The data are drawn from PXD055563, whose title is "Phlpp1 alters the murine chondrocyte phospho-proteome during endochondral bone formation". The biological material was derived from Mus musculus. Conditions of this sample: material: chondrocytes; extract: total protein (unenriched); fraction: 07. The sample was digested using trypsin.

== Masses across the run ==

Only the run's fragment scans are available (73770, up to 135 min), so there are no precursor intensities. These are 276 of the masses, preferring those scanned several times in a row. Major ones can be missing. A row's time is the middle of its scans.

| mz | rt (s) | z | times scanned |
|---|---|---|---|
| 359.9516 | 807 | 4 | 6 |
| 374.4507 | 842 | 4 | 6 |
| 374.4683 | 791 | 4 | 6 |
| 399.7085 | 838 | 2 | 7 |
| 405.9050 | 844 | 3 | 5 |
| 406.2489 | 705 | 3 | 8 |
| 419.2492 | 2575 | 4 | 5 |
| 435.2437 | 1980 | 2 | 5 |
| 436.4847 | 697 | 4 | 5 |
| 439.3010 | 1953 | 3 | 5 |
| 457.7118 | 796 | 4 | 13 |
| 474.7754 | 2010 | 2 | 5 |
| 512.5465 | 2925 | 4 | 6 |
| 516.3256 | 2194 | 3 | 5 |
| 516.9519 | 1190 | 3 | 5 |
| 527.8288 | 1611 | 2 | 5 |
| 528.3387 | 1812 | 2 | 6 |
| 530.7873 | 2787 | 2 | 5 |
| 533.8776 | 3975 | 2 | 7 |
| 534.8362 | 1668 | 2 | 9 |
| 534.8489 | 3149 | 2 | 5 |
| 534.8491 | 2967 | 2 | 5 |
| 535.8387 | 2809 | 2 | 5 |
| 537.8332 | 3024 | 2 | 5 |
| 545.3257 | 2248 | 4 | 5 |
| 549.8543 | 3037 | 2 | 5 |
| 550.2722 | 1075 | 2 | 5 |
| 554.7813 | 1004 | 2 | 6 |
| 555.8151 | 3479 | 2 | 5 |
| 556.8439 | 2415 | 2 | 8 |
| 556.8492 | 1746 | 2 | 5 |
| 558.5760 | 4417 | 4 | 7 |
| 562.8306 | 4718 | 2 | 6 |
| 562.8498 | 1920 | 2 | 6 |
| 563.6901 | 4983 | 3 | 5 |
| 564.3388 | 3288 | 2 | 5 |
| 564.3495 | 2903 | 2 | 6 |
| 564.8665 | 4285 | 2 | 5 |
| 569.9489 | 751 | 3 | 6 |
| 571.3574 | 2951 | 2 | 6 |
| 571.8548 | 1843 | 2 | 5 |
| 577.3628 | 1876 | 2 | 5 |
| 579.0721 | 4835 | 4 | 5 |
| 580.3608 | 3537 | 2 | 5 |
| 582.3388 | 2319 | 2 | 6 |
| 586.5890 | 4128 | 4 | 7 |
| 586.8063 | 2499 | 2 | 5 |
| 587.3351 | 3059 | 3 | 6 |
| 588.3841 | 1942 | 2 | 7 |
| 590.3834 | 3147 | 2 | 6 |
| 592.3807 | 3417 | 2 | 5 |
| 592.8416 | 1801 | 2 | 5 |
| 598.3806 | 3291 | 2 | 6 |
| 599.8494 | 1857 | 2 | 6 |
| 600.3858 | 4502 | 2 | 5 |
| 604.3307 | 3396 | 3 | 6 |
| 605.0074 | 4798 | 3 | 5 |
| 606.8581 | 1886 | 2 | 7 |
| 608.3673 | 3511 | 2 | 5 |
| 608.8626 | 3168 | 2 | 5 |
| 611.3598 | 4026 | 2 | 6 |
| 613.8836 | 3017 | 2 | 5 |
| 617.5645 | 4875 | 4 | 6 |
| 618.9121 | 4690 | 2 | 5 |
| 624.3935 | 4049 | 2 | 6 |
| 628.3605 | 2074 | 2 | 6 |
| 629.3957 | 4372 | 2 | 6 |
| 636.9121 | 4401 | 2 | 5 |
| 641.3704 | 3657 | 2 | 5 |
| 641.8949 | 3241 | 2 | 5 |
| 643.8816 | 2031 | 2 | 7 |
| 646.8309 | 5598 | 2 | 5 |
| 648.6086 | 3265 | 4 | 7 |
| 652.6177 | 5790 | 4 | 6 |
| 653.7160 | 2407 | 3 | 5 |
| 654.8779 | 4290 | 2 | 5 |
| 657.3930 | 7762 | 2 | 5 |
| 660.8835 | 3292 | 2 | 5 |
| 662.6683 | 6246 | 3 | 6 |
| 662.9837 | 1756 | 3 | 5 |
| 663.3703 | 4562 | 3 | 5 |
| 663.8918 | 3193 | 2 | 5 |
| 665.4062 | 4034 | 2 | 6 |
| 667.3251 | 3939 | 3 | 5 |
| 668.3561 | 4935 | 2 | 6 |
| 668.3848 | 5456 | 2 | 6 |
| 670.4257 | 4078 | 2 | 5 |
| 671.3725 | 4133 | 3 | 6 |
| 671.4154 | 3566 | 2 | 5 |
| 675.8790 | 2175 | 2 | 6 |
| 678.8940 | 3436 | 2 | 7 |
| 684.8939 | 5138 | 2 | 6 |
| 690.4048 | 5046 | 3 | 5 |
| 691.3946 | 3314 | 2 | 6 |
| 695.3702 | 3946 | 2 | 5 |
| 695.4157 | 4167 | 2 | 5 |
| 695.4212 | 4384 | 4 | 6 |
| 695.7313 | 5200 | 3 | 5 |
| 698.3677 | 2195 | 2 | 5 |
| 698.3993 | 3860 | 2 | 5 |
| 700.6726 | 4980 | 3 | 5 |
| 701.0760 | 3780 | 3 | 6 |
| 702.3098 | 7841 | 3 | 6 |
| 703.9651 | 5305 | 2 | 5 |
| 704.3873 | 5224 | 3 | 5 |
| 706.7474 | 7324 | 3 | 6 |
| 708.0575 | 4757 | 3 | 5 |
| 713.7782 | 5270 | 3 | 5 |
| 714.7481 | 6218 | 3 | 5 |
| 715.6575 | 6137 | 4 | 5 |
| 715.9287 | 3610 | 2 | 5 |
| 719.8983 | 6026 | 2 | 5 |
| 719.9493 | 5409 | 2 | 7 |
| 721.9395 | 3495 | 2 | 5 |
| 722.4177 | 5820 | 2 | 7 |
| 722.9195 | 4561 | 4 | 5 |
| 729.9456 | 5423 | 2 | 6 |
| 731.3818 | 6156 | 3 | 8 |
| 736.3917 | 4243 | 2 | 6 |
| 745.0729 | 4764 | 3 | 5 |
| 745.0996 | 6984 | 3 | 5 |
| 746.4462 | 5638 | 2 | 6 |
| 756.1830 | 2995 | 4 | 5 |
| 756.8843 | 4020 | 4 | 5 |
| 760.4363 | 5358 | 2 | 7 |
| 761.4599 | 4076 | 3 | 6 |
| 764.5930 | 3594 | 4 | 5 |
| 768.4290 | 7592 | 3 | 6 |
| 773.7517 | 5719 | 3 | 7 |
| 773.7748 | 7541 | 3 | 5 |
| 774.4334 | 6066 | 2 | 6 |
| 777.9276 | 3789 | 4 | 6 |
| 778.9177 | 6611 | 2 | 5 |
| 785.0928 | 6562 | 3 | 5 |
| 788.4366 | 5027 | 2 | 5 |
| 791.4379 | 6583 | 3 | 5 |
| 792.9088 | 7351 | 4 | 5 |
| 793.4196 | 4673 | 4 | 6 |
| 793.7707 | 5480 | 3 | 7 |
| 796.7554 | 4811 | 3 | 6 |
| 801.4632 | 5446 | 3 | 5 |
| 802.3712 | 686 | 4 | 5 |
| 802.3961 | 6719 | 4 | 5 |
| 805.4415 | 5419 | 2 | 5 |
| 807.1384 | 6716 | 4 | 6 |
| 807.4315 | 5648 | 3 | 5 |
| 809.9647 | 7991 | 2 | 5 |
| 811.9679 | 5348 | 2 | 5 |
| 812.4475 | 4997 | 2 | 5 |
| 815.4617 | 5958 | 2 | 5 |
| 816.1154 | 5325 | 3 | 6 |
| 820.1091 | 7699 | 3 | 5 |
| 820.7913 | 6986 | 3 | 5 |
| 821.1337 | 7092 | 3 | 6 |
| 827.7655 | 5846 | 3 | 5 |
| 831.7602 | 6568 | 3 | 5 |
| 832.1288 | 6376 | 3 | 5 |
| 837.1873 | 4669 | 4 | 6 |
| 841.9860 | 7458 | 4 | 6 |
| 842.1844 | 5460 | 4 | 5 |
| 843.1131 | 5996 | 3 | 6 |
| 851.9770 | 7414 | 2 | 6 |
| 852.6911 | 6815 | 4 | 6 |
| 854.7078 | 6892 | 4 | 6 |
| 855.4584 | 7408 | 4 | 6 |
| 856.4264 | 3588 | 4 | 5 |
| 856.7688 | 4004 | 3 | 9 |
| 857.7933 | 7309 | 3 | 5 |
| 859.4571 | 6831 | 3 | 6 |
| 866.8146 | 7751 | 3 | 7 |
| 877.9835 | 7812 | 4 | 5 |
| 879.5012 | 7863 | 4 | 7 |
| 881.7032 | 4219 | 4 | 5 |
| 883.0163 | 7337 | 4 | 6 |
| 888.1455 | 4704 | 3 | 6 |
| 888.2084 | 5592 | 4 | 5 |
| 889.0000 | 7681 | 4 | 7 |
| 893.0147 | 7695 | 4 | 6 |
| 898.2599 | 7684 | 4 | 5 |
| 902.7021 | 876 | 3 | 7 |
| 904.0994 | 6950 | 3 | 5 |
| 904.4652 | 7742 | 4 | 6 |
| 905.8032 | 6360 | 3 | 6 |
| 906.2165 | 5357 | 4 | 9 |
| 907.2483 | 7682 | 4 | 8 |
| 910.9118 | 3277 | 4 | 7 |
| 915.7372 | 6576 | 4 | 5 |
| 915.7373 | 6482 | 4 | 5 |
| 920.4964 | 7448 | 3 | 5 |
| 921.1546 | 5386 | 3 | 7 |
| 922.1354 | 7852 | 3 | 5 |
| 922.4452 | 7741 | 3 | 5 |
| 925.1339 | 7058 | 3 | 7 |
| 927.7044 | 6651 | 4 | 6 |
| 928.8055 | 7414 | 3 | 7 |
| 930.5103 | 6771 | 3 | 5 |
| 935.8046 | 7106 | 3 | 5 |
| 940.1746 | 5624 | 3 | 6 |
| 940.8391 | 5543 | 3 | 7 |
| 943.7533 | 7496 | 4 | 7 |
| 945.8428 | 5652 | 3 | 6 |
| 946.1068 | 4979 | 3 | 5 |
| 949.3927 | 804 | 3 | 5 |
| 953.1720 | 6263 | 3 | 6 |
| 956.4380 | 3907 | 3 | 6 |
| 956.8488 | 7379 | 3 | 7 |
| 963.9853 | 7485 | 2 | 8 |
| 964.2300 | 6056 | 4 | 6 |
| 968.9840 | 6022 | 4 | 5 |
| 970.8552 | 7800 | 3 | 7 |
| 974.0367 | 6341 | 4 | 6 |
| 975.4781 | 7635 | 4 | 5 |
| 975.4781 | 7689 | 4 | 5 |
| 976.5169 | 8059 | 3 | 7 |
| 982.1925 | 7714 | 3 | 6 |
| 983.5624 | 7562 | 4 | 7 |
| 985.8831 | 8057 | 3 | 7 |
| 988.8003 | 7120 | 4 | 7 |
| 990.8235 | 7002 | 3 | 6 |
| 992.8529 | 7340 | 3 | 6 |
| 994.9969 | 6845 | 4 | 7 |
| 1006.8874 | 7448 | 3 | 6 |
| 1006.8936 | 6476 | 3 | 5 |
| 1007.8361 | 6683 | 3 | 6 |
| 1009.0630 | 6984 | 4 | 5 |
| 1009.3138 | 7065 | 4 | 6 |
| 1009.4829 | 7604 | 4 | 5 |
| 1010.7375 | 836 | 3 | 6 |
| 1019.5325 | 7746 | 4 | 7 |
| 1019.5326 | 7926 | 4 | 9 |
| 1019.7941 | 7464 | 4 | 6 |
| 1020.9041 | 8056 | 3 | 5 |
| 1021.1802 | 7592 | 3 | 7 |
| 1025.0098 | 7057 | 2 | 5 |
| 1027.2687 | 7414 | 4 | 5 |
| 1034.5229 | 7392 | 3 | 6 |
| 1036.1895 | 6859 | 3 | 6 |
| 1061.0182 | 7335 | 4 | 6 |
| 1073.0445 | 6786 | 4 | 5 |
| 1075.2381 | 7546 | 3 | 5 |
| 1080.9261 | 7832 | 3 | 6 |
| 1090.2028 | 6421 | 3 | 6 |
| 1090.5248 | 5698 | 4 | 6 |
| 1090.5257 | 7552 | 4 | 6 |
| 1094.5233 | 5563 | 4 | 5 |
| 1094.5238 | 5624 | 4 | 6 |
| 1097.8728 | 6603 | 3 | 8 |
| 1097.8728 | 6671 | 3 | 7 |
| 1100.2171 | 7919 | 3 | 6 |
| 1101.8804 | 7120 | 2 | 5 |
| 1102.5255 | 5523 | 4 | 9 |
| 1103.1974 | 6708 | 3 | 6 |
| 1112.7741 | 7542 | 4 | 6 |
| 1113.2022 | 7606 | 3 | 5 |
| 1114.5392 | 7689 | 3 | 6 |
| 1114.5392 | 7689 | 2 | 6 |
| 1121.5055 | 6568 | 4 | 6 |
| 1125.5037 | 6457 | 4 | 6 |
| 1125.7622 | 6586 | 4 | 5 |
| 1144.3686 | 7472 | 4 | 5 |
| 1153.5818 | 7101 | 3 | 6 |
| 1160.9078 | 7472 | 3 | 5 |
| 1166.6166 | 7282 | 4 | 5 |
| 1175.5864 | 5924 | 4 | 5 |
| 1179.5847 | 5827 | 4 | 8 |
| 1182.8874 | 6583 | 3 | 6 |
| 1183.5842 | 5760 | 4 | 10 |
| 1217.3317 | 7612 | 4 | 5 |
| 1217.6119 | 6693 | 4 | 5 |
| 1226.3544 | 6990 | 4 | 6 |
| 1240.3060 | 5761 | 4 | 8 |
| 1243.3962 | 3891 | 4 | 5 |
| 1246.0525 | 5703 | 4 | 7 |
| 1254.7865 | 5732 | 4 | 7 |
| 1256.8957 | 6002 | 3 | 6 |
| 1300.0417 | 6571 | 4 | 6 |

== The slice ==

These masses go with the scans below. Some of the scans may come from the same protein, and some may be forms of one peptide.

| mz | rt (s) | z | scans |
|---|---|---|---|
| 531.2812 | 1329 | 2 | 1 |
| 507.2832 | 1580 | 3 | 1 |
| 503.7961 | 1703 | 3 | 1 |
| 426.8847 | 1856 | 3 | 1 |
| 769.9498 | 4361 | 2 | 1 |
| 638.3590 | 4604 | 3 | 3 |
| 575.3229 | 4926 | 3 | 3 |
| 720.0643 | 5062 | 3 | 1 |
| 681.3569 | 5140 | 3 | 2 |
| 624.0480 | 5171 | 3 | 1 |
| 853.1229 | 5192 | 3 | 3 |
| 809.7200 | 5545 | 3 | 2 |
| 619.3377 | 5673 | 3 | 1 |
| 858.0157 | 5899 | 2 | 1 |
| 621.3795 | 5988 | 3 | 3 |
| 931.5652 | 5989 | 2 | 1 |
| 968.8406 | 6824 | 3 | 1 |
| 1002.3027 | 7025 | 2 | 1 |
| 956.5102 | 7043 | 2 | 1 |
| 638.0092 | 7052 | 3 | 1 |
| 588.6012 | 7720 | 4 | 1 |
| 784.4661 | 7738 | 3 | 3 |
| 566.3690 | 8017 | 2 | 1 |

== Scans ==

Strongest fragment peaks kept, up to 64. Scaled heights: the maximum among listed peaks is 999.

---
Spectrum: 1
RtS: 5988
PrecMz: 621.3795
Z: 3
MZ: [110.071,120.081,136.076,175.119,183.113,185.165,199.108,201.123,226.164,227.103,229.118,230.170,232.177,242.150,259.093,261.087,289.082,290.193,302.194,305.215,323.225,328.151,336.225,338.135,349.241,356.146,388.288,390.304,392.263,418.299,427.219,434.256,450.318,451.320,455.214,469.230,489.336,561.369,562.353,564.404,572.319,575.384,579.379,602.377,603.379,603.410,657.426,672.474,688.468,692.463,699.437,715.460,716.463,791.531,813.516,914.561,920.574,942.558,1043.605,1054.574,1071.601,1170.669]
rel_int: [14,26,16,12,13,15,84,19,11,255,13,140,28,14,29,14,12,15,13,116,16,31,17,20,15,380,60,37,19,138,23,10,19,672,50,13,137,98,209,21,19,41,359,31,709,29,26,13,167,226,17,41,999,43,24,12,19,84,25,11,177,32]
Putative peptide: (tmtpro)-LANLPEEVIQK(tmtpro)
Reliability: 99%
Source protein: DNA mismatch repair protein Msh6 (Msh6, P54276)
Peak labels:
ion	m/z
b4	716.463
b3	603.379
y1	451.320
int. PEE	356.146
y2	579.379
int. PE	227.103
y3	692.463
y2-NH3	562.353
b7	1071.601
a4	688.468
b1	418.299
b2	489.336
whole tag	305.215
y2-H2O	561.369
b6	942.558
int. PE-CO	199.108
int. PEEV	455.214
y4	791.531
a3	575.384
a1	390.304
b8	1170.669
int. EE	259.093
a7	1043.605
b5	813.516
int. PEE-H2O	338.135
y5	920.574
int. EV-CO	201.123
b4-NH3	699.437
y2++	290.193
int. IQ	242.150
int. EV	229.118
int. LPEE	469.230
a6	914.561
b7-NH3	1054.574
y1++	226.164

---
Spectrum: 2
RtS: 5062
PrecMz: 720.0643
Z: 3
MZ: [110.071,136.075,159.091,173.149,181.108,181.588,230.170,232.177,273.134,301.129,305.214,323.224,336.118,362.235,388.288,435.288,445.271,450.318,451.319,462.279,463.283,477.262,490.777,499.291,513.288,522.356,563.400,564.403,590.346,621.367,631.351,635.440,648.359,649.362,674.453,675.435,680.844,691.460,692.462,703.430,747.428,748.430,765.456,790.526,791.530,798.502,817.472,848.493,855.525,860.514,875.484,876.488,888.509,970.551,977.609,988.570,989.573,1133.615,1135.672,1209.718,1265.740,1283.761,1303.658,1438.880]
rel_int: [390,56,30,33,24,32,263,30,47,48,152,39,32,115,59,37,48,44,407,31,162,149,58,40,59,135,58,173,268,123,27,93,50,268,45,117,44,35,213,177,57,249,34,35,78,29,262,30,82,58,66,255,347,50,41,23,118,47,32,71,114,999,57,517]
Putative peptide: (tmtpro)-GDLLNAHYDGYLAK(tmtpro)
Reliability: 99%
Source protein: Peptidyl-prolyl cis-trans isomerase FKBP7 (Fkbp7, O54998)
Peak labels:
ion	m/z
y1	451.319
imm(H)	110.071
b6	888.509
b3	590.346
b5	817.472
b4	703.430
whole tag	305.214
b2	477.262
y2	522.356
a4	675.435
b1	362.235
y3	635.440
y5	855.525
b7++	513.288
a6	860.514
b9	1303.658
imm(Y)	136.075
y6	970.551
y7	1133.615
b10++	680.844
int. YDG	336.118
y4	798.502
Probably co-isolated: (tmtpro)-GTWVQLK(tmtpro), charge 2, m/z 720.45; its peaks: b2 463.283, y2 564.403, b3 649.362, y3 692.462, b4 748.430, y4 791.530, b5 876.488, y5 977.609, b6 989.573

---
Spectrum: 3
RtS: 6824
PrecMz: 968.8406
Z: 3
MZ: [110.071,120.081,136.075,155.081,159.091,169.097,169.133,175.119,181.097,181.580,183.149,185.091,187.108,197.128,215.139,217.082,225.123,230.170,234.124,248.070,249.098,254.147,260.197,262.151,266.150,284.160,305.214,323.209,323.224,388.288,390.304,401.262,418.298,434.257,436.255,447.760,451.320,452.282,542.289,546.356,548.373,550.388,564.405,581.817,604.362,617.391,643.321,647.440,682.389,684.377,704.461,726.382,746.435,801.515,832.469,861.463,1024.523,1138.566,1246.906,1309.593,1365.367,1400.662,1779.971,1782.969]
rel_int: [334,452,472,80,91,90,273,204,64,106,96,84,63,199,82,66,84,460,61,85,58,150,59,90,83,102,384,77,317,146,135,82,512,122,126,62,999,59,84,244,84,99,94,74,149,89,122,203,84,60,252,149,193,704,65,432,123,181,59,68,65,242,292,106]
Putative peptide: (tmtpro)-LQAEDYNFDFPVSC(cam)LPGPVK(tmtpro)
Reliability: 99%
Source protein: Sphingomyelin phosphodiesterase 4 (Smpd4, Q6ZPR5)
Peak labels:
ion	m/z
y1	451.320
y5	801.515
b1	418.298
imm(Y)	136.075
imm(F)	120.081
b5	861.463
whole tag	305.214
int. PV-CO	169.133
y4	704.461
b2	546.356
b9	1400.662
y3	647.440
int. PV	197.128
b4	746.435
b7	1138.566
a1	390.304
b6	1024.523
int. PVS	284.160
y2	550.388
int. VS-H2O	169.097
b3	617.391
int. SC(cam)	248.070
int. PVS-H2O	266.150
y5++	401.262
int. PG	155.081
int. VS	187.108

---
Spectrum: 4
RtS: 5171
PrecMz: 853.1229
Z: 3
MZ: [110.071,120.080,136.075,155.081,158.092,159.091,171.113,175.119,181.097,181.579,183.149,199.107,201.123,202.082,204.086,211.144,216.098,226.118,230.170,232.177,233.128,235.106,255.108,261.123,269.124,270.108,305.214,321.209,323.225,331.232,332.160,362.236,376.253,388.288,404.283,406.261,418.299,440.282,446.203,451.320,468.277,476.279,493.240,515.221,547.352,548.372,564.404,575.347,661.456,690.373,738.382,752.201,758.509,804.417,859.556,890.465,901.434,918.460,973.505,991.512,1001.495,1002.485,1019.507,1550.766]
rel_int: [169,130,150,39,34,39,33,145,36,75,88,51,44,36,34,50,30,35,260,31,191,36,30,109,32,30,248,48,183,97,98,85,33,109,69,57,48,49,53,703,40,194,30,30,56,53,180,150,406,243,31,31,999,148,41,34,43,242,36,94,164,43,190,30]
Putative peptide: (tmtpro)-GNVDNNTPYANSFTPPIK(tmtpro)
Reliability: 99%
Source protein: EGF-like repeat and discoidin I-like domain-containing protein 3 (Edil3, O35474)
Peak labels:
ion	m/z
y4	758.509
y1	451.320
y3	661.456
whole tag	305.214
b4	690.373
b6	918.460
b2	476.279
int. PY-CO	233.128
b7	1019.507
y2	564.404
b7-H2O	1001.495
b3	575.347
imm(Y)	136.075
b5	804.417
imm(F)	120.080
int. PY	261.123
int. PYA	332.160
y3++	331.232
a7	991.512
int. PI-CO	183.149
b1	362.236
a3	547.352
int. PYAN	446.203
int. TP	199.107
int. PI	211.144
b7-NH3	1002.485
b6-NH3	901.434
y5	859.556
int. TP-H2O	181.097
int. NS	202.082
int. YA	235.106
a6	890.465
int. TP-CO	171.113
int. NT	216.098

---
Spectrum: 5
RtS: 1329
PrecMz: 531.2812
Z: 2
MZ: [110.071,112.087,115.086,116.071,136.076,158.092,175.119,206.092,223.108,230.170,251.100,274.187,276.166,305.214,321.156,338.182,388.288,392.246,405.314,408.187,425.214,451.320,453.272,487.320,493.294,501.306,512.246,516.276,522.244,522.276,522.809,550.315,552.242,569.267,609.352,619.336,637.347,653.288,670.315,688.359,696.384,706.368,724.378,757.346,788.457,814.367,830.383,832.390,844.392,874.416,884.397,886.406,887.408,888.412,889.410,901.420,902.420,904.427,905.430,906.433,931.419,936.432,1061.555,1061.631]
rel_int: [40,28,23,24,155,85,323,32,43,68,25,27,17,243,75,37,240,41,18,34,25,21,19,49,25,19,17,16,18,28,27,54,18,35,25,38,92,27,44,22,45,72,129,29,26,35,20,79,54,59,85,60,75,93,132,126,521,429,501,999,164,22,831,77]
Putative peptide: (tmtpro)-STGSSYR
Reliability: 99%
Source protein: Proliferation marker protein Ki-67 (Mki67, E9PVX6)
Peak labels:
ion	m/z
precursor	1061.555
y1	175.119
whole tag	305.214
imm(Y)	136.076
b5	724.378
b4	637.347
y1-NH3	158.092
y2-NH3	321.156
b5-H2O	706.368
b3	550.315
a5	696.384
y6	670.315
b1	392.246
b4-H2O	619.336
y2	338.182
y5	569.267
y3-NH3	408.187
imm(R-NH3)	112.087
precursor-H2O++	522.276
y6-NH3	653.288
a4	609.352
y3	425.214
b2	493.294
y5-NH3	552.242
y4	512.246

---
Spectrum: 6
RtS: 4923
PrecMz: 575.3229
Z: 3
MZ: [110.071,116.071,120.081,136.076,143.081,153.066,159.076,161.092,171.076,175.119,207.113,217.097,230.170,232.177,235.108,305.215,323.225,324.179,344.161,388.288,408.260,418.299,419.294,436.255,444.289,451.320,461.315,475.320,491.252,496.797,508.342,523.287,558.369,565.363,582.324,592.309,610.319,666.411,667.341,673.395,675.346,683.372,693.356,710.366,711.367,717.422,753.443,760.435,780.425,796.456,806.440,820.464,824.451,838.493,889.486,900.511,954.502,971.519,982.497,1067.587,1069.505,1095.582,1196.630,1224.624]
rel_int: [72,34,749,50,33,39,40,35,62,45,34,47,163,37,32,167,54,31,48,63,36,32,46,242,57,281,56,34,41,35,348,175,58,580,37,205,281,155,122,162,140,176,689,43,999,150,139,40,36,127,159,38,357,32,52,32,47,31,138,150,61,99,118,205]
Putative peptide: (tmtpro)-MSSTIFSTGGK(tmtpro)
Reliability: 99%
Source protein: Serine/threonine-protein kinase PAK 2 (Pak2, Q8CIN4)
Peak labels:
ion	m/z
b4	711.367
imm(F)	120.081
b4-H2O	693.356
y3	565.363
b5	824.451
y2	508.342
y1	451.320
b3	610.319
b1	436.255
b3-H2O	592.309
a4	683.372
b2	523.287
whole tag	305.215
b5-H2O	806.440
y4	666.411
y5	753.443
a5	796.456
int. FS-H2O	217.097
int. TG	159.076
a3	582.324
a1	408.260
int. FS-CO	207.113
y6	900.511
int. FS	235.108
b6	971.519

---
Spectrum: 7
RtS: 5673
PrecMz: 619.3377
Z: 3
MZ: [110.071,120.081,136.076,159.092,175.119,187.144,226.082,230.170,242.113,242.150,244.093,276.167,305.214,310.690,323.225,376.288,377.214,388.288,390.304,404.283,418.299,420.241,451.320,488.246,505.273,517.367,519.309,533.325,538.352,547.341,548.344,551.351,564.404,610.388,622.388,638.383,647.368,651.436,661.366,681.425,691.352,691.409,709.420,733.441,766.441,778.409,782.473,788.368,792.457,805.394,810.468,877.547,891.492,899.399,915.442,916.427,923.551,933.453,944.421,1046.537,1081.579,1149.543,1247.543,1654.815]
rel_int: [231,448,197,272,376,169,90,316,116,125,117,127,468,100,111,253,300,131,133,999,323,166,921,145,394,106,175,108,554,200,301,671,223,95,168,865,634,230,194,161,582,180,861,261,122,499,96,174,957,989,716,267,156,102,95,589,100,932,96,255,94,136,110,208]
Putative peptide: (tmtpro)-VFSATLQNWQTTR
Reliability: 99%
Source protein: Exportin-T (Xpot, Q9CRT8)
Peak labels:
ion	m/z
b1	404.283
y6	805.394
b5-H2O	792.457
y7	933.453
b3	638.383
b4	709.420
b5	810.468
b2	551.351
y7-NH3	916.427
y5	691.352
whole tag	305.214
imm(F)	120.081
y4	505.273
y1	175.119
y3	377.214
imm(W)	159.092
y8	1046.537
a1	376.288
b4-H2O	691.409
y6-NH3	788.368
a4	681.425
y4-NH3	488.246
y2	276.167
int. LQ	242.150
b6	923.551
a5	782.473
y7-H2O	915.442
a3	610.388

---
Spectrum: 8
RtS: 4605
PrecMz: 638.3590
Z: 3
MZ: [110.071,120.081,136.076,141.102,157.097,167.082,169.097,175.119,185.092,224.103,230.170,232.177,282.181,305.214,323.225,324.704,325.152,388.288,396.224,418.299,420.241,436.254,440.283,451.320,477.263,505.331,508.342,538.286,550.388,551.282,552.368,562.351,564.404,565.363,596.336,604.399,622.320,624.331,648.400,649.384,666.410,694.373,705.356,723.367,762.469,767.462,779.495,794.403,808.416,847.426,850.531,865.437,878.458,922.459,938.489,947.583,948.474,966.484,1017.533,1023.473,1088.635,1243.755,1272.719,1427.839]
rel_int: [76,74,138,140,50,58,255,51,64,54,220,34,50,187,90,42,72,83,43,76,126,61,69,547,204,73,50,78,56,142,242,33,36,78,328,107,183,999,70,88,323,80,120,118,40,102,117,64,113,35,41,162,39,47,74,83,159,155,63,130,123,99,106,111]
Putative peptide: (tmtpro)-DGFPSGTPALNTK(tmtpro)
Reliability: 99%
Source protein: Serine/threonine-protein kinase PAK 2 (Pak2, Q8CIN4)
Peak labels:
ion	m/z
b3	624.331
y1	451.320
a3	596.336
y3	666.410
int. PA	169.097
y2	552.368
b2	477.263
whole tag	305.214
b6	865.437
b7-H2O	948.474
b7	966.484
int. PA-CO	141.102
b1	420.241
y8-NH3	1088.635
y4	779.495
b5	808.416
y10-NH3	1272.719
y3-NH3	649.384
y6	947.583
a7	938.489
imm(F)	120.081
y3-H2O	648.400
int. PS	185.092
int. PS-H2O	167.082
int. PAL	282.181
int. PS-CO	157.097
int. PALN	396.224
y3-H2O++	324.704
y5	850.531
y4-NH3	762.469
b6-H2O	847.426

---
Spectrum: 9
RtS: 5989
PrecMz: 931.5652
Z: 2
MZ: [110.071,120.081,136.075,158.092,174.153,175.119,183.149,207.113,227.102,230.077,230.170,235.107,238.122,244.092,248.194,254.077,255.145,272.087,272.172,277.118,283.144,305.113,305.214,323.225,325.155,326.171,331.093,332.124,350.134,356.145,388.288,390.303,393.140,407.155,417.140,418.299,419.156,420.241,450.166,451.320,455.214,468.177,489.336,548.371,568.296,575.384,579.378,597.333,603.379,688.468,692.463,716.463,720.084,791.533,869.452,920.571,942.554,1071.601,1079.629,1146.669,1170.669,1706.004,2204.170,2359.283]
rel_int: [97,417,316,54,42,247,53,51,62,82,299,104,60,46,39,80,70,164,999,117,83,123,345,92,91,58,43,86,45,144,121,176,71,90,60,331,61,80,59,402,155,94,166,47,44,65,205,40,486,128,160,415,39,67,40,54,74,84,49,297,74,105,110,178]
Same neutral mass as scan 1, in a different charge state and at about the same time. The peaks in common include scan 1's b6, b7, b8, y1, y2, y3, y4 and y5.
Putative peptide: (tmtpro)-LANLPEEVIQK(tmtpro)
Reliability: 99%
Source protein: DNA mismatch repair protein Msh6 (Msh6, P54276)
Peak labels:
ion	m/z
b3	603.379
b4	716.463
y1	451.320
whole tag	305.214
b1	418.299
y7	1146.669
y2	579.378
a1	390.303
b2	489.336
y3	692.463
int. PEEV	455.214
int. PEE	356.145
a4	688.468
b7	1071.601
b8	1170.669
b6	942.554
y4	791.533
a3	575.384
y5	920.571
int. PEEVI	568.296

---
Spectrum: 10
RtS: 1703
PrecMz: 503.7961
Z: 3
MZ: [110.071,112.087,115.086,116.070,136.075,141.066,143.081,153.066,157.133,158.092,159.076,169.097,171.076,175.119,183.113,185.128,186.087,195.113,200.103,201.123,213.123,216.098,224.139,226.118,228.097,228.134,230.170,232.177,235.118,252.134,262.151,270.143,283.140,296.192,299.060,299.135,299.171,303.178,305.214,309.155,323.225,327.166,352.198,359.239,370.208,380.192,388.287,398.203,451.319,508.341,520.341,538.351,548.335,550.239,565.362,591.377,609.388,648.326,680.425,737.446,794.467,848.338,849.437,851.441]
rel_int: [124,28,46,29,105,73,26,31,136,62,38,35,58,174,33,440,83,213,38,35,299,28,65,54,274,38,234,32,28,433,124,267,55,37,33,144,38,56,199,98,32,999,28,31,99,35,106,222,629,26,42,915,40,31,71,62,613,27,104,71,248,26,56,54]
Putative peptide: not identified

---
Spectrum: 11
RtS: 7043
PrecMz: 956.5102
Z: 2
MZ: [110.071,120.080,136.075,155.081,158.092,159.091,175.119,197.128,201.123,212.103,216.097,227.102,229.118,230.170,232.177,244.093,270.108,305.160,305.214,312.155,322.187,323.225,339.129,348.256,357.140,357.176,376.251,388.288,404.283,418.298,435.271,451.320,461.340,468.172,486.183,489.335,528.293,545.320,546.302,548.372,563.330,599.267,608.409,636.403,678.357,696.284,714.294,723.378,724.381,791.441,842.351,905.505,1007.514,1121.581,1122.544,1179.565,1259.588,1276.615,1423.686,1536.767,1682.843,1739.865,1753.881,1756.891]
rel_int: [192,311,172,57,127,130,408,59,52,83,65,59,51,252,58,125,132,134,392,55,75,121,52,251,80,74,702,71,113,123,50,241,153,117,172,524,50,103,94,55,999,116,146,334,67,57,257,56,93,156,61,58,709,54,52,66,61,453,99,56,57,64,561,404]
Putative peptide: (tmtpro)-ALFPGDSEIDQLFR
Reliability: 99%
Source protein: Cyclin-dependent kinase 2 (Cdk2, P97377) (or a close relative)
Peak labels:
ion	m/z
y4	563.330
y8	1007.514
b1	376.251
b2	489.335
y11	1276.615
y1	175.119
whole tag	305.214
b3	636.403
imm(F)	120.080
a1	348.256
int. PGDSE	486.183
y6	791.441
a2	461.340
a3	608.409
y2-NH3	305.160
int. PGD	270.108
y1-NH3	158.092
int. DQ	244.093
int. PGDSEI	599.267
y4-H2O	545.320
y12	1423.686
y4-NH3	546.302
int. PGDS	357.140
y2	322.187
int. IDQ	357.176
y5	678.357
y10	1179.565
int. DQ-CO	216.097
y11-NH3	1259.588
b6	905.505
int. PG	155.081
y13	1536.767
b8	1121.581
int. ID-CO	201.123
y9	1122.544
int. ID	229.118
y3	435.271

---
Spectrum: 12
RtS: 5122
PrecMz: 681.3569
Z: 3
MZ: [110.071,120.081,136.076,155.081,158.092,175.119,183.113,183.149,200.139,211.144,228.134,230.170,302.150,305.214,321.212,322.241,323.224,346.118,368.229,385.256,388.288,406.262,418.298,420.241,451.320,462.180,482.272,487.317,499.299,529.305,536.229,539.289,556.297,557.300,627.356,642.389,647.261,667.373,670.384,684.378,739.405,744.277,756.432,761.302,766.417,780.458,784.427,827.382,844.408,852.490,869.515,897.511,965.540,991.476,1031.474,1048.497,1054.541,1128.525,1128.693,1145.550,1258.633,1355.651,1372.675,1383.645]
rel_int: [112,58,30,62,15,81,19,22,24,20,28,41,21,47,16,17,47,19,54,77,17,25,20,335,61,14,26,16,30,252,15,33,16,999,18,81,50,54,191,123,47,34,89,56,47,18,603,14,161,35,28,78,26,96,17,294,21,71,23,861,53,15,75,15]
Putative peptide: (tmtpro)-DHINLPGFC(cam)GQNPLR
Reliability: 99%
Source protein: Purine nucleoside phosphorylase (Pnp, P23492)
Peak labels:
ion	m/z
b2	557.300
y10	1145.550
b4	784.427
b1	420.241
y9	1048.497
a2	529.305
b3	670.384
y7	844.408
y6	684.378
imm(H)	110.071
y8	991.476
a4	756.432
y1	175.119
a3	642.389
b5	897.511
y3	385.256
y12	1372.675
y10-NH3	1128.525
int. PG	155.081
imm(F)	120.081
y3-NH3	368.229
y11	1258.633
int. PGFC(cam)GQ	647.261
whole tag	305.214
b4-H2O	766.417
b2-H2O	539.289
y4	499.299
a5	869.515
int. IN	228.134
y4-NH3	482.272
int. IN-CO	200.139
int. LP-CO	183.149
int. PGF	302.150
int. LP	211.144
int. C(cam)GQ	346.118
y5	627.356
y9-NH3	1031.474
y12-NH3	1355.651
y1-NH3	158.092
int. PGFC(cam)	462.180
y7-NH3	827.382

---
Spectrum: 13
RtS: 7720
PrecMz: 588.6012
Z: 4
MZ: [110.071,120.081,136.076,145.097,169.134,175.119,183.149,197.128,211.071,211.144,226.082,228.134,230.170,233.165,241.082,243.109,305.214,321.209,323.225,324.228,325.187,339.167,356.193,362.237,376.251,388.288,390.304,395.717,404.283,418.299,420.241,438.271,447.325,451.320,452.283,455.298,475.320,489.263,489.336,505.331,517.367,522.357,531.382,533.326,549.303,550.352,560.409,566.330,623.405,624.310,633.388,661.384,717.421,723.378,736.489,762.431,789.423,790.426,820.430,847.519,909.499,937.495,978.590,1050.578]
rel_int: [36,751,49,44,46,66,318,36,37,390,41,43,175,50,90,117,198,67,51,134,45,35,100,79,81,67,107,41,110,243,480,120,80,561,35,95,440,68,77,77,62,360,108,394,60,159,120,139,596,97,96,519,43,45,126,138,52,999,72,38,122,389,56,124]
Putative peptide: (tmtpro)-DLQEFIPLINQITAK(tmtpro)
Reliability: 99%
Source protein: Exportin-T (Xpot, Q9CRT8)
Peak labels:
ion	m/z
b4	790.426
imm(F)	120.081
y3	623.405
y1	451.320
b3	661.384
b1	420.241
b2	533.326
int. IP	211.144
b5	937.495
y2	522.357
int. IP-CO	183.149
whole tag	305.214
int. PLINQ	566.330
a4	762.431
int. IPL	324.228
y4	736.489
b6	1050.578
a5	909.499
int. PLIN	438.271
int. NQ	243.109
int. INQ	356.193
a3	633.388
a2	505.331
y6	978.590
int. IN	228.134
y5-NH3	847.519

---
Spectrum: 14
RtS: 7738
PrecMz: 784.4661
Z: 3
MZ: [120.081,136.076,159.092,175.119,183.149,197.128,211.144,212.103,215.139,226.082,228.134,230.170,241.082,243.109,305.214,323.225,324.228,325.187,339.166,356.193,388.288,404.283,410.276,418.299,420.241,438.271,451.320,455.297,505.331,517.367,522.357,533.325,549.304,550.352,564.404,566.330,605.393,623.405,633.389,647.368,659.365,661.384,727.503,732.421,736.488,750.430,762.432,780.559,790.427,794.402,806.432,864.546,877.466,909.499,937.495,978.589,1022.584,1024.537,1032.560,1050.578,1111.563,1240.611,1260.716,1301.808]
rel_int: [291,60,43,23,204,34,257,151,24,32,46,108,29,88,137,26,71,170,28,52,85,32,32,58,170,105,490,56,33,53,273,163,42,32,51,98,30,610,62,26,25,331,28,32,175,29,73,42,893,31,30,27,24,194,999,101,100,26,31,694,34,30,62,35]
Same neutral mass as scan 13, at another charge and at about the same time. Shared peaks include that scan's b4, b5, b6, y1, y2, y3, y4 and y6.
Putative peptide: (tmtpro)-DLQEFIPLINQITAK(tmtpro)
Reliability: 99%
Source protein: Exportin-T (Xpot, Q9CRT8)
Peak labels:
ion	m/z
b5	937.495
b4	790.427
b6	1050.578
y3	623.405
y1	451.320
b3	661.384
imm(F)	120.081
y2	522.357
int. IP	211.144
int. IP-CO	183.149
a5	909.499
y4	736.488
b1	420.241
b2	533.325
whole tag	305.214
int. PLIN	438.271
y6	978.589
a6	1022.584
int. PLINQ	566.330
int. NQ	243.109
a4	762.432
int. IPL	324.228
b8	1260.716
a3	633.389
int. INQ	356.193
int. IN	228.134
y9	1301.808
int. IT-H2O	197.128
a2	505.331
b6-H2O	1032.560
y3-H2O	605.393
y5	864.546
int. IT	215.139

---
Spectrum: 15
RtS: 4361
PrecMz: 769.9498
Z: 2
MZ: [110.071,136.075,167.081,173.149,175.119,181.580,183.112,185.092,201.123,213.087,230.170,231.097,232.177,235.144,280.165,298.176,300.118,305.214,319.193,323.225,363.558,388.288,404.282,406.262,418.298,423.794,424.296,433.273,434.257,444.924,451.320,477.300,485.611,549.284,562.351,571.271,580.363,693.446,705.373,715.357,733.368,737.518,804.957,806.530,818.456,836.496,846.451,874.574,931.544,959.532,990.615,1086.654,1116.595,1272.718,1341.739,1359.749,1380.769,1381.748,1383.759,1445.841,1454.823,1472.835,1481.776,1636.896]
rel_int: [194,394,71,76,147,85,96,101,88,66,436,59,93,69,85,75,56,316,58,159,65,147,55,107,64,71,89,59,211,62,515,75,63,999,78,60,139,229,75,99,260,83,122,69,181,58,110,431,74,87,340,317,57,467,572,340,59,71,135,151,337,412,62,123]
Putative peptide: (tmtpro)-EDPSILEK(tmtpro)
Reliability: 99%
Source protein: Proliferation marker protein Ki-67 (Mki67, E9PVX6)
Peak labels:
ion	m/z
b2	549.284
y1	451.320
y6	990.615
whole tag	305.214
b4	733.368
y3	693.446
b1	434.257
a5	818.456
y2	580.363
b5	846.451
a1	406.262
b4-H2O	715.357
b6	959.532
int. PSI-H2O	280.165
y2-H2O	562.351
a4	705.373
int. PSI	298.176
a6	931.544
y4	806.530
int. DPS	300.118

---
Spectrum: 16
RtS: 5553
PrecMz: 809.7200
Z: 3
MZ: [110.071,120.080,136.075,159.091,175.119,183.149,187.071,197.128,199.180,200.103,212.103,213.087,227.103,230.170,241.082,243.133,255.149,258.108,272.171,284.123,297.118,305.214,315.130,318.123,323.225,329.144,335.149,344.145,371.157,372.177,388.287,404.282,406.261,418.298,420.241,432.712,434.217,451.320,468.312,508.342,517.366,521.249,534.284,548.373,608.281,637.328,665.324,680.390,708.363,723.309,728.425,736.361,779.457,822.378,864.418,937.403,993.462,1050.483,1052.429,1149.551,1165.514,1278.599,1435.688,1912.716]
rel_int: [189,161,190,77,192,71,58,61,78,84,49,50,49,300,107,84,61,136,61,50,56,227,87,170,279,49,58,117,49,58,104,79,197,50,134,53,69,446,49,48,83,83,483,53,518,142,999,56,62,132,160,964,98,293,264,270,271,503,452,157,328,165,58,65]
Putative peptide: (tmtpro)-DNMAQEGVILDDVDSSVC(cam)R
Reliability: 99%
Source protein: N-terminal Xaa-Pro-Lys N-methyltransferase 1 (Ntmt1, Q8R2U4)
Peak labels:
ion	m/z
b3	665.324
b4	736.361
y5	608.281
b7	1050.483
b2	534.284
y9	1052.429
y10	1165.514
y7	822.378
b6	993.462
y8	937.403
b5	864.418
whole tag	305.214
y1	175.119
y2-NH3	318.123
y11	1278.599
b8	1149.551
a3	637.328
int. QE	258.108
b1	420.241
y6	723.309
int. LDD	344.145
int. QEG	315.130
int. AQ	200.103
y4	521.249
y3	434.217
a4	708.363
int. EG	187.071
y2	335.149
int. QEG-H2O	297.118
int. AQE	329.144

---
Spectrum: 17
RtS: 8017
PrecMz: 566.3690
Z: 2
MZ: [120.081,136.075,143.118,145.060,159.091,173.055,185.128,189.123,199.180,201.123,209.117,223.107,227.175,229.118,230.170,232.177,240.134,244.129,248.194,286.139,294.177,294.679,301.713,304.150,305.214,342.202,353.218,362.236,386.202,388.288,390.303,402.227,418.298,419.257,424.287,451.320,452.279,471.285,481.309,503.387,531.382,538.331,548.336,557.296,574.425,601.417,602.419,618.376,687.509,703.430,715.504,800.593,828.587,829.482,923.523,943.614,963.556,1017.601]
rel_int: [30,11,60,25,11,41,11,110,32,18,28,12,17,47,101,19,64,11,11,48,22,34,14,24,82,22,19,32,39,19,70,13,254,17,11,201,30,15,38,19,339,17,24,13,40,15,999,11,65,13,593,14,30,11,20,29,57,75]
Putative peptide: (tmtpro)-LLALIN(deam)GL
Reliability: 99%
Source protein: DNA mismatch repair protein Msh6 (Msh6, P54276)
Peak labels:
ion	m/z
b3	602.419
b4	715.504
b2	531.382
b1	418.298
y2	189.123
whole tag	305.214
a1	390.303
a4	687.509
y3-H2O	286.139
int. IN(deam)	229.118
int. N(deam)G	173.055
a3	574.425
int. LI-CO	199.180
b5	828.587
b6	943.614
int. N(deam)G-CO	145.060
y3	304.150
int. LIN(deam)	342.202
a2	503.387
int. IN(deam)-CO	201.123
int. LI	227.175
a5	800.593
int. LA	185.128

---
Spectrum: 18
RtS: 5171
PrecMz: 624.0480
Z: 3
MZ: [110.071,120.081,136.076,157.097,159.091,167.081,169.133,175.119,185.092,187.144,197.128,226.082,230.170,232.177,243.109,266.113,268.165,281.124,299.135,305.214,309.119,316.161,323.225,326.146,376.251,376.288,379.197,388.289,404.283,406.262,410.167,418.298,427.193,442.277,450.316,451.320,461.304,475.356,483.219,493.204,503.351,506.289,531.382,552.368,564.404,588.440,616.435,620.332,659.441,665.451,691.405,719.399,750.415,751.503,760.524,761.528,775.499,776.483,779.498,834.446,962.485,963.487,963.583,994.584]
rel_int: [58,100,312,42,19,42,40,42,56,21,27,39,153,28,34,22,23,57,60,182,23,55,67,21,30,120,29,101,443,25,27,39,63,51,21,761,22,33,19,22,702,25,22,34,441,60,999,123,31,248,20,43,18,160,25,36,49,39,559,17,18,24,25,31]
Putative peptide: (tmtpro)-VVLYPSNQTLK(tmtpro)
Reliability: 99%
Source protein: Probable tRNA(His) guanylyltransferase (Thg1l, Q9CY52)
Peak labels:
ion	m/z
b3	616.435
y1	451.320
b2	503.351
b4	779.498
b1	404.283
y2	564.404
imm(Y)	136.076
y3	665.451
whole tag	305.214
a4	751.503
a1	376.288
int. PSNQ	427.193
int. PSN	299.135
a3	588.440
int. PSN-H2O	281.124
int. PS	185.092
y4-H2O	775.499
int. PS-H2O	167.081
int. PS-CO	157.097
y4-NH3	776.483
int. NQ	243.109
a2	475.356
y6	994.584
b6	963.583
Probably co-isolated: (tmtpro)-SNNVNEFPVLK(tmtpro), charge 3, m/z 623.70; its peaks: b2 506.289, b3 620.332, b4 719.399, y4 760.524, b6 962.485

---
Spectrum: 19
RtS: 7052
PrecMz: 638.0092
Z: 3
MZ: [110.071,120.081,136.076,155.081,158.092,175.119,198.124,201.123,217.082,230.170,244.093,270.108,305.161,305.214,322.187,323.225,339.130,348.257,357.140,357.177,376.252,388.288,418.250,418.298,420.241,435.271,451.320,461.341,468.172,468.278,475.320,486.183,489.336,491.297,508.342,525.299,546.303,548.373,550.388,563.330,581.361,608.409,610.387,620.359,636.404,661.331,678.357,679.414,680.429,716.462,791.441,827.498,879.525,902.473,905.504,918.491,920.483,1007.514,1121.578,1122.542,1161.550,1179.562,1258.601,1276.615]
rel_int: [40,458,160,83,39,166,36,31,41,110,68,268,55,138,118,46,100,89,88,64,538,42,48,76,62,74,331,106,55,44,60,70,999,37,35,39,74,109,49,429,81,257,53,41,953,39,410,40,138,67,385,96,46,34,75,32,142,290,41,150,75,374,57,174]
Same neutral mass as scan 11, in a different charge state and at about the same time. Recurring here: that scan's y3, y4, y5, y6, y8, y9, y10 and y11.
Putative peptide: (tmtpro)-ALFPGDSEIDQLFR
Reliability: 99%
Source protein: Cyclin-dependent kinase 2 (Cdk2, P97377) (or a close relative)
Peak labels:
ion	m/z
b2	489.336
b3	636.404
b1	376.252
imm(F)	120.081
y4	563.330
y5	678.357
y6	791.441
y10	1179.562
y8	1007.514
int. PGD	270.108
a3	608.409
y11	1276.615
y1	175.119
y9	1122.542
y7	920.483
whole tag	305.214
y2	322.187
a2	461.341
a1	348.257
int. PGDS	357.140
int. PG	155.081
y10-H2O	1161.550
b6	905.504
y3	435.271
y4-NH3	546.303
int. PGDSE	486.183
int. DQ	244.093
int. IDQ	357.177
y11-H2O	1258.601
y2-NH3	305.161
b8	1121.578
int. SE	217.082
y5-NH3	661.331
y1-NH3	158.092
y7-H2O	902.473

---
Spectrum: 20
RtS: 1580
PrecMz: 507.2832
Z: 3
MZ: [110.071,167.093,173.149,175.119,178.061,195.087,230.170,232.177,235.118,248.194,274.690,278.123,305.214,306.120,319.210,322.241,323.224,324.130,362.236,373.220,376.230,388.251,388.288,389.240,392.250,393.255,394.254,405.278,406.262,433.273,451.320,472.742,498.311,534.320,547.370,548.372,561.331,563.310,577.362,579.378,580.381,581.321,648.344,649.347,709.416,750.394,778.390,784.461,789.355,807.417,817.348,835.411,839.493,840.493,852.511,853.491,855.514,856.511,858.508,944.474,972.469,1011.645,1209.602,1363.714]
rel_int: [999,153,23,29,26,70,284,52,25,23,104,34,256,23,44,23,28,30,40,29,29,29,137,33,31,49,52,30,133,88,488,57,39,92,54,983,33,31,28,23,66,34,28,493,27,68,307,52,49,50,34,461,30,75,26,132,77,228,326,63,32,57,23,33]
Putative peptide: (tmtpro)-TQDEGHPK(tmtpro)
Reliability: 99%
Source protein: Peptidyl-prolyl cis-trans isomerase FKBP7 (Fkbp7, O54998)
Peak labels:
ion	m/z
imm(H)	110.071
y2	548.372
b3	649.347
y1	451.320
b5	835.411
b4	778.390
whole tag	305.214
int. GH-CO	167.093
b1	406.262
y5-H2O	853.491
y2++	274.690
b2	534.320
int. GH	195.087
a4	750.394
a6	944.474
a5	807.417
b6	972.469
int. EGH	324.130
int. HP	235.118
int. EGH-H2O	306.120

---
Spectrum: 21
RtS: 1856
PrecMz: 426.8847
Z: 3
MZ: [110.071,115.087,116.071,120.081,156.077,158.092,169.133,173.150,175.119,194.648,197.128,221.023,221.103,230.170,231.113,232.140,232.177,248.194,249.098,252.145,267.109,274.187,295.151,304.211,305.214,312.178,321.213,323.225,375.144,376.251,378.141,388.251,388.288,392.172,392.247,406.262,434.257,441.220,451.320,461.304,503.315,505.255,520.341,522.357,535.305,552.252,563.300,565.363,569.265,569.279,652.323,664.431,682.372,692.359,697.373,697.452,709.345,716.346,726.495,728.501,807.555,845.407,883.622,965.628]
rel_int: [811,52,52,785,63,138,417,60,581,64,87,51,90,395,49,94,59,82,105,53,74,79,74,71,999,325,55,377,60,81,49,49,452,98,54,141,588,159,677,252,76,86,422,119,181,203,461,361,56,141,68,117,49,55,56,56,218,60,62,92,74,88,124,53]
Putative peptide: (tmtpro)-EEFQEHR
Reliability: 99%
Source protein: tRNA (adenine(58)-N(1))-methyltransferase catalytic subunit TRMT61A (Trmt61a, Q80XC2)
Peak labels:
ion	m/z
whole tag	305.214
imm(H)	110.071
imm(F)	120.081
b1	434.257
y1	175.119
b2	563.300
y2	312.178
y4-NH3	552.252
a2	535.305
y3	441.220
a1	406.262
y4	569.279
y1-NH3	158.092
int. EH-H2O	249.098
y2-NH3	295.151
int. EH	267.109
y5	716.346
b3-H2O	692.359
a3	682.372

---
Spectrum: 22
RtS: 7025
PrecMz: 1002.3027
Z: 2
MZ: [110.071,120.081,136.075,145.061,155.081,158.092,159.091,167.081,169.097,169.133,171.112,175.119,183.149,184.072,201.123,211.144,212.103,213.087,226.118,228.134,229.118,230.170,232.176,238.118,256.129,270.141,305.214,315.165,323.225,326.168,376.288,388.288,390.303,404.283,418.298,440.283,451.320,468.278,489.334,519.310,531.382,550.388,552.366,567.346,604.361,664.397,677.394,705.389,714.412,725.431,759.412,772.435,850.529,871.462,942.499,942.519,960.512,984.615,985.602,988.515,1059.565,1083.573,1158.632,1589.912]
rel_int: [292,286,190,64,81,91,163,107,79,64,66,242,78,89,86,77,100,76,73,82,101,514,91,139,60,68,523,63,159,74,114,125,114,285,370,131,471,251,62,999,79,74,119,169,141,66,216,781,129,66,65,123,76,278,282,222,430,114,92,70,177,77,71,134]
Putative peptide: no reliable match

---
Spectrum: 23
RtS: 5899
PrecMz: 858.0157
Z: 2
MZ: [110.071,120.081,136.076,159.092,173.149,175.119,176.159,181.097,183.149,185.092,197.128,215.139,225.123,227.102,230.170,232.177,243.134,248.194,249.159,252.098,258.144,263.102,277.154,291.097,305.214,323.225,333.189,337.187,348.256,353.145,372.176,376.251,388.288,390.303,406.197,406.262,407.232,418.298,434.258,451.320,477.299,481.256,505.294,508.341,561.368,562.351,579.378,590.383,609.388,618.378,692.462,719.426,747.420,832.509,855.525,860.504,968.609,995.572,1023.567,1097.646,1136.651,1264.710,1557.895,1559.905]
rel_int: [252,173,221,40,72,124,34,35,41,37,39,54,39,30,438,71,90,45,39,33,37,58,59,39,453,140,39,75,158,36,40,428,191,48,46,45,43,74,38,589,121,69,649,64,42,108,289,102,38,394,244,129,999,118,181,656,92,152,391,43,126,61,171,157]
Putative peptide: (tmtpro)-AEIELYLQK(tmtpro)
Reliability: 99%
Source protein: Peptidyl-prolyl cis-trans isomerase FKBP7 (Fkbp7, O54998)
Peak labels:
ion	m/z
b4	747.420
b5	860.504
b2	505.294
y1	451.320
whole tag	305.214
b1	376.251
b3	618.378
b6	1023.567
y2	579.378
y3	692.462
imm(Y)	136.076
y4	855.525
a1	348.256
a6	995.572
a4	719.426
b7	1136.651
a2	477.299
a5	832.509
y2-NH3	562.351
a3	590.383
y5	968.609
int. EI	243.134
b8	1264.710
int. LY	277.154
int. EI-CO	215.139
int. ELY	406.197
y6	1097.646
y2-H2O	561.368
int. EIE	372.176
int. LY-CO	249.159
int. EI-H2O	225.123

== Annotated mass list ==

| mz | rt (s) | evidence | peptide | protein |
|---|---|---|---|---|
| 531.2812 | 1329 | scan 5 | (tmtpro)-STGSSYR | Mki67 |
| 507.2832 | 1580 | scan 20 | (tmtpro)-TQDEGHPK(tmtpro) | Fkbp7 |
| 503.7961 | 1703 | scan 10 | unknown | - |
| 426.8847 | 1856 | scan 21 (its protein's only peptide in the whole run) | (tmtpro)-EEFQEHR | Trmt61a (rests on one peptide) |
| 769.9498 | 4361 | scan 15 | (tmtpro)-EDPSILEK(tmtpro) | Mki67 |
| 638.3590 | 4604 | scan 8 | (tmtpro)-DGFPSGTPALNTK(tmtpro) | Pak2 |
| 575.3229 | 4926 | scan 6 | (tmtpro)-MSSTIFSTGGK(tmtpro) | Pak2 |
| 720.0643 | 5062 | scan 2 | (tmtpro)-GDLLNAHYDGYLAK(tmtpro) | Fkbp7 |
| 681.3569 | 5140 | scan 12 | (tmtpro)-DHINLPGFC(cam)GQNPLR | Pnp |
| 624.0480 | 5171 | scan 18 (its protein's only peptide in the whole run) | (tmtpro)-VVLYPSNQTLK(tmtpro) | Thg1l (rests on one peptide) |
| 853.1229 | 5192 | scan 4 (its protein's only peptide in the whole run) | (tmtpro)-GNVDNNTPYANSFTPPIK(tmtpro) | Edil3 (rests on one peptide) |
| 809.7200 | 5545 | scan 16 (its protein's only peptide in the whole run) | (tmtpro)-DNMAQEGVILDDVDSSVC(cam)R | Ntmt1 (rests on one peptide) |
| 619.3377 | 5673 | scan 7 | (tmtpro)-VFSATLQNWQTTR | Xpot |
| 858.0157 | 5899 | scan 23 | (tmtpro)-AEIELYLQK(tmtpro) | Fkbp7 |
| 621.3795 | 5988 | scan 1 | (tmtpro)-LANLPEEVIQK(tmtpro) | Msh6 |
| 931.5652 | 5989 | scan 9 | (tmtpro)-LANLPEEVIQK(tmtpro) | Msh6 |
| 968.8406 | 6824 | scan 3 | (tmtpro)-LQAEDYNFDFPVSC(cam)LPGPVK(tmtpro) | Smpd4 |
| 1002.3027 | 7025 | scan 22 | unknown | - |
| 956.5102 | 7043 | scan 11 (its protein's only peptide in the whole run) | (tmtpro)-ALFPGDSEIDQLFR | Cdk2 (or a close relative) (rests on one peptide) |
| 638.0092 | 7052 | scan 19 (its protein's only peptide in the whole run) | (tmtpro)-ALFPGDSEIDQLFR | Cdk2 (or a close relative) (rests on one peptide) |
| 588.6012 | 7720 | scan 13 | (tmtpro)-DLQEFIPLINQITAK(tmtpro) | Xpot |
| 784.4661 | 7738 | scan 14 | (tmtpro)-DLQEFIPLINQITAK(tmtpro) | Xpot |
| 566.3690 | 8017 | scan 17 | (tmtpro)-LLALIN(deam)GL | Msh6 |

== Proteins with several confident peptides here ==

- Scans 1, 9 and 17: 2 peptides of DNA mismatch repair protein Msh6 (Msh6, P54276). These scans cover residues 1303-1313 and 1351-1358 of its 1358 residues.
- Scans 2, 20 and 23: 3 peptides of Peptidyl-prolyl cis-trans isomerase FKBP7 (Fkbp7, O54998). These scans cover residues 49-62, 72-79 and 164-172 of its 218 residues.
- Scans 5 and 15: 2 peptides of Proliferation marker protein Ki-67 (Mki67, E9PVX6). These scans cover residues 202-208 and 2092-2099 of its 3177 residues.
- Scans 6 and 8: 2 peptides of Serine/threonine-protein kinase PAK 2 (Pak2, Q8CIN4). These scans cover residues 18-28 and 148-160 of its 524 residues.
- Scans 7, 13 and 14: 2 peptides of Exportin-T (Xpot, Q9CRT8). These scans cover residues 431-443 and 739-753 of its 963 residues.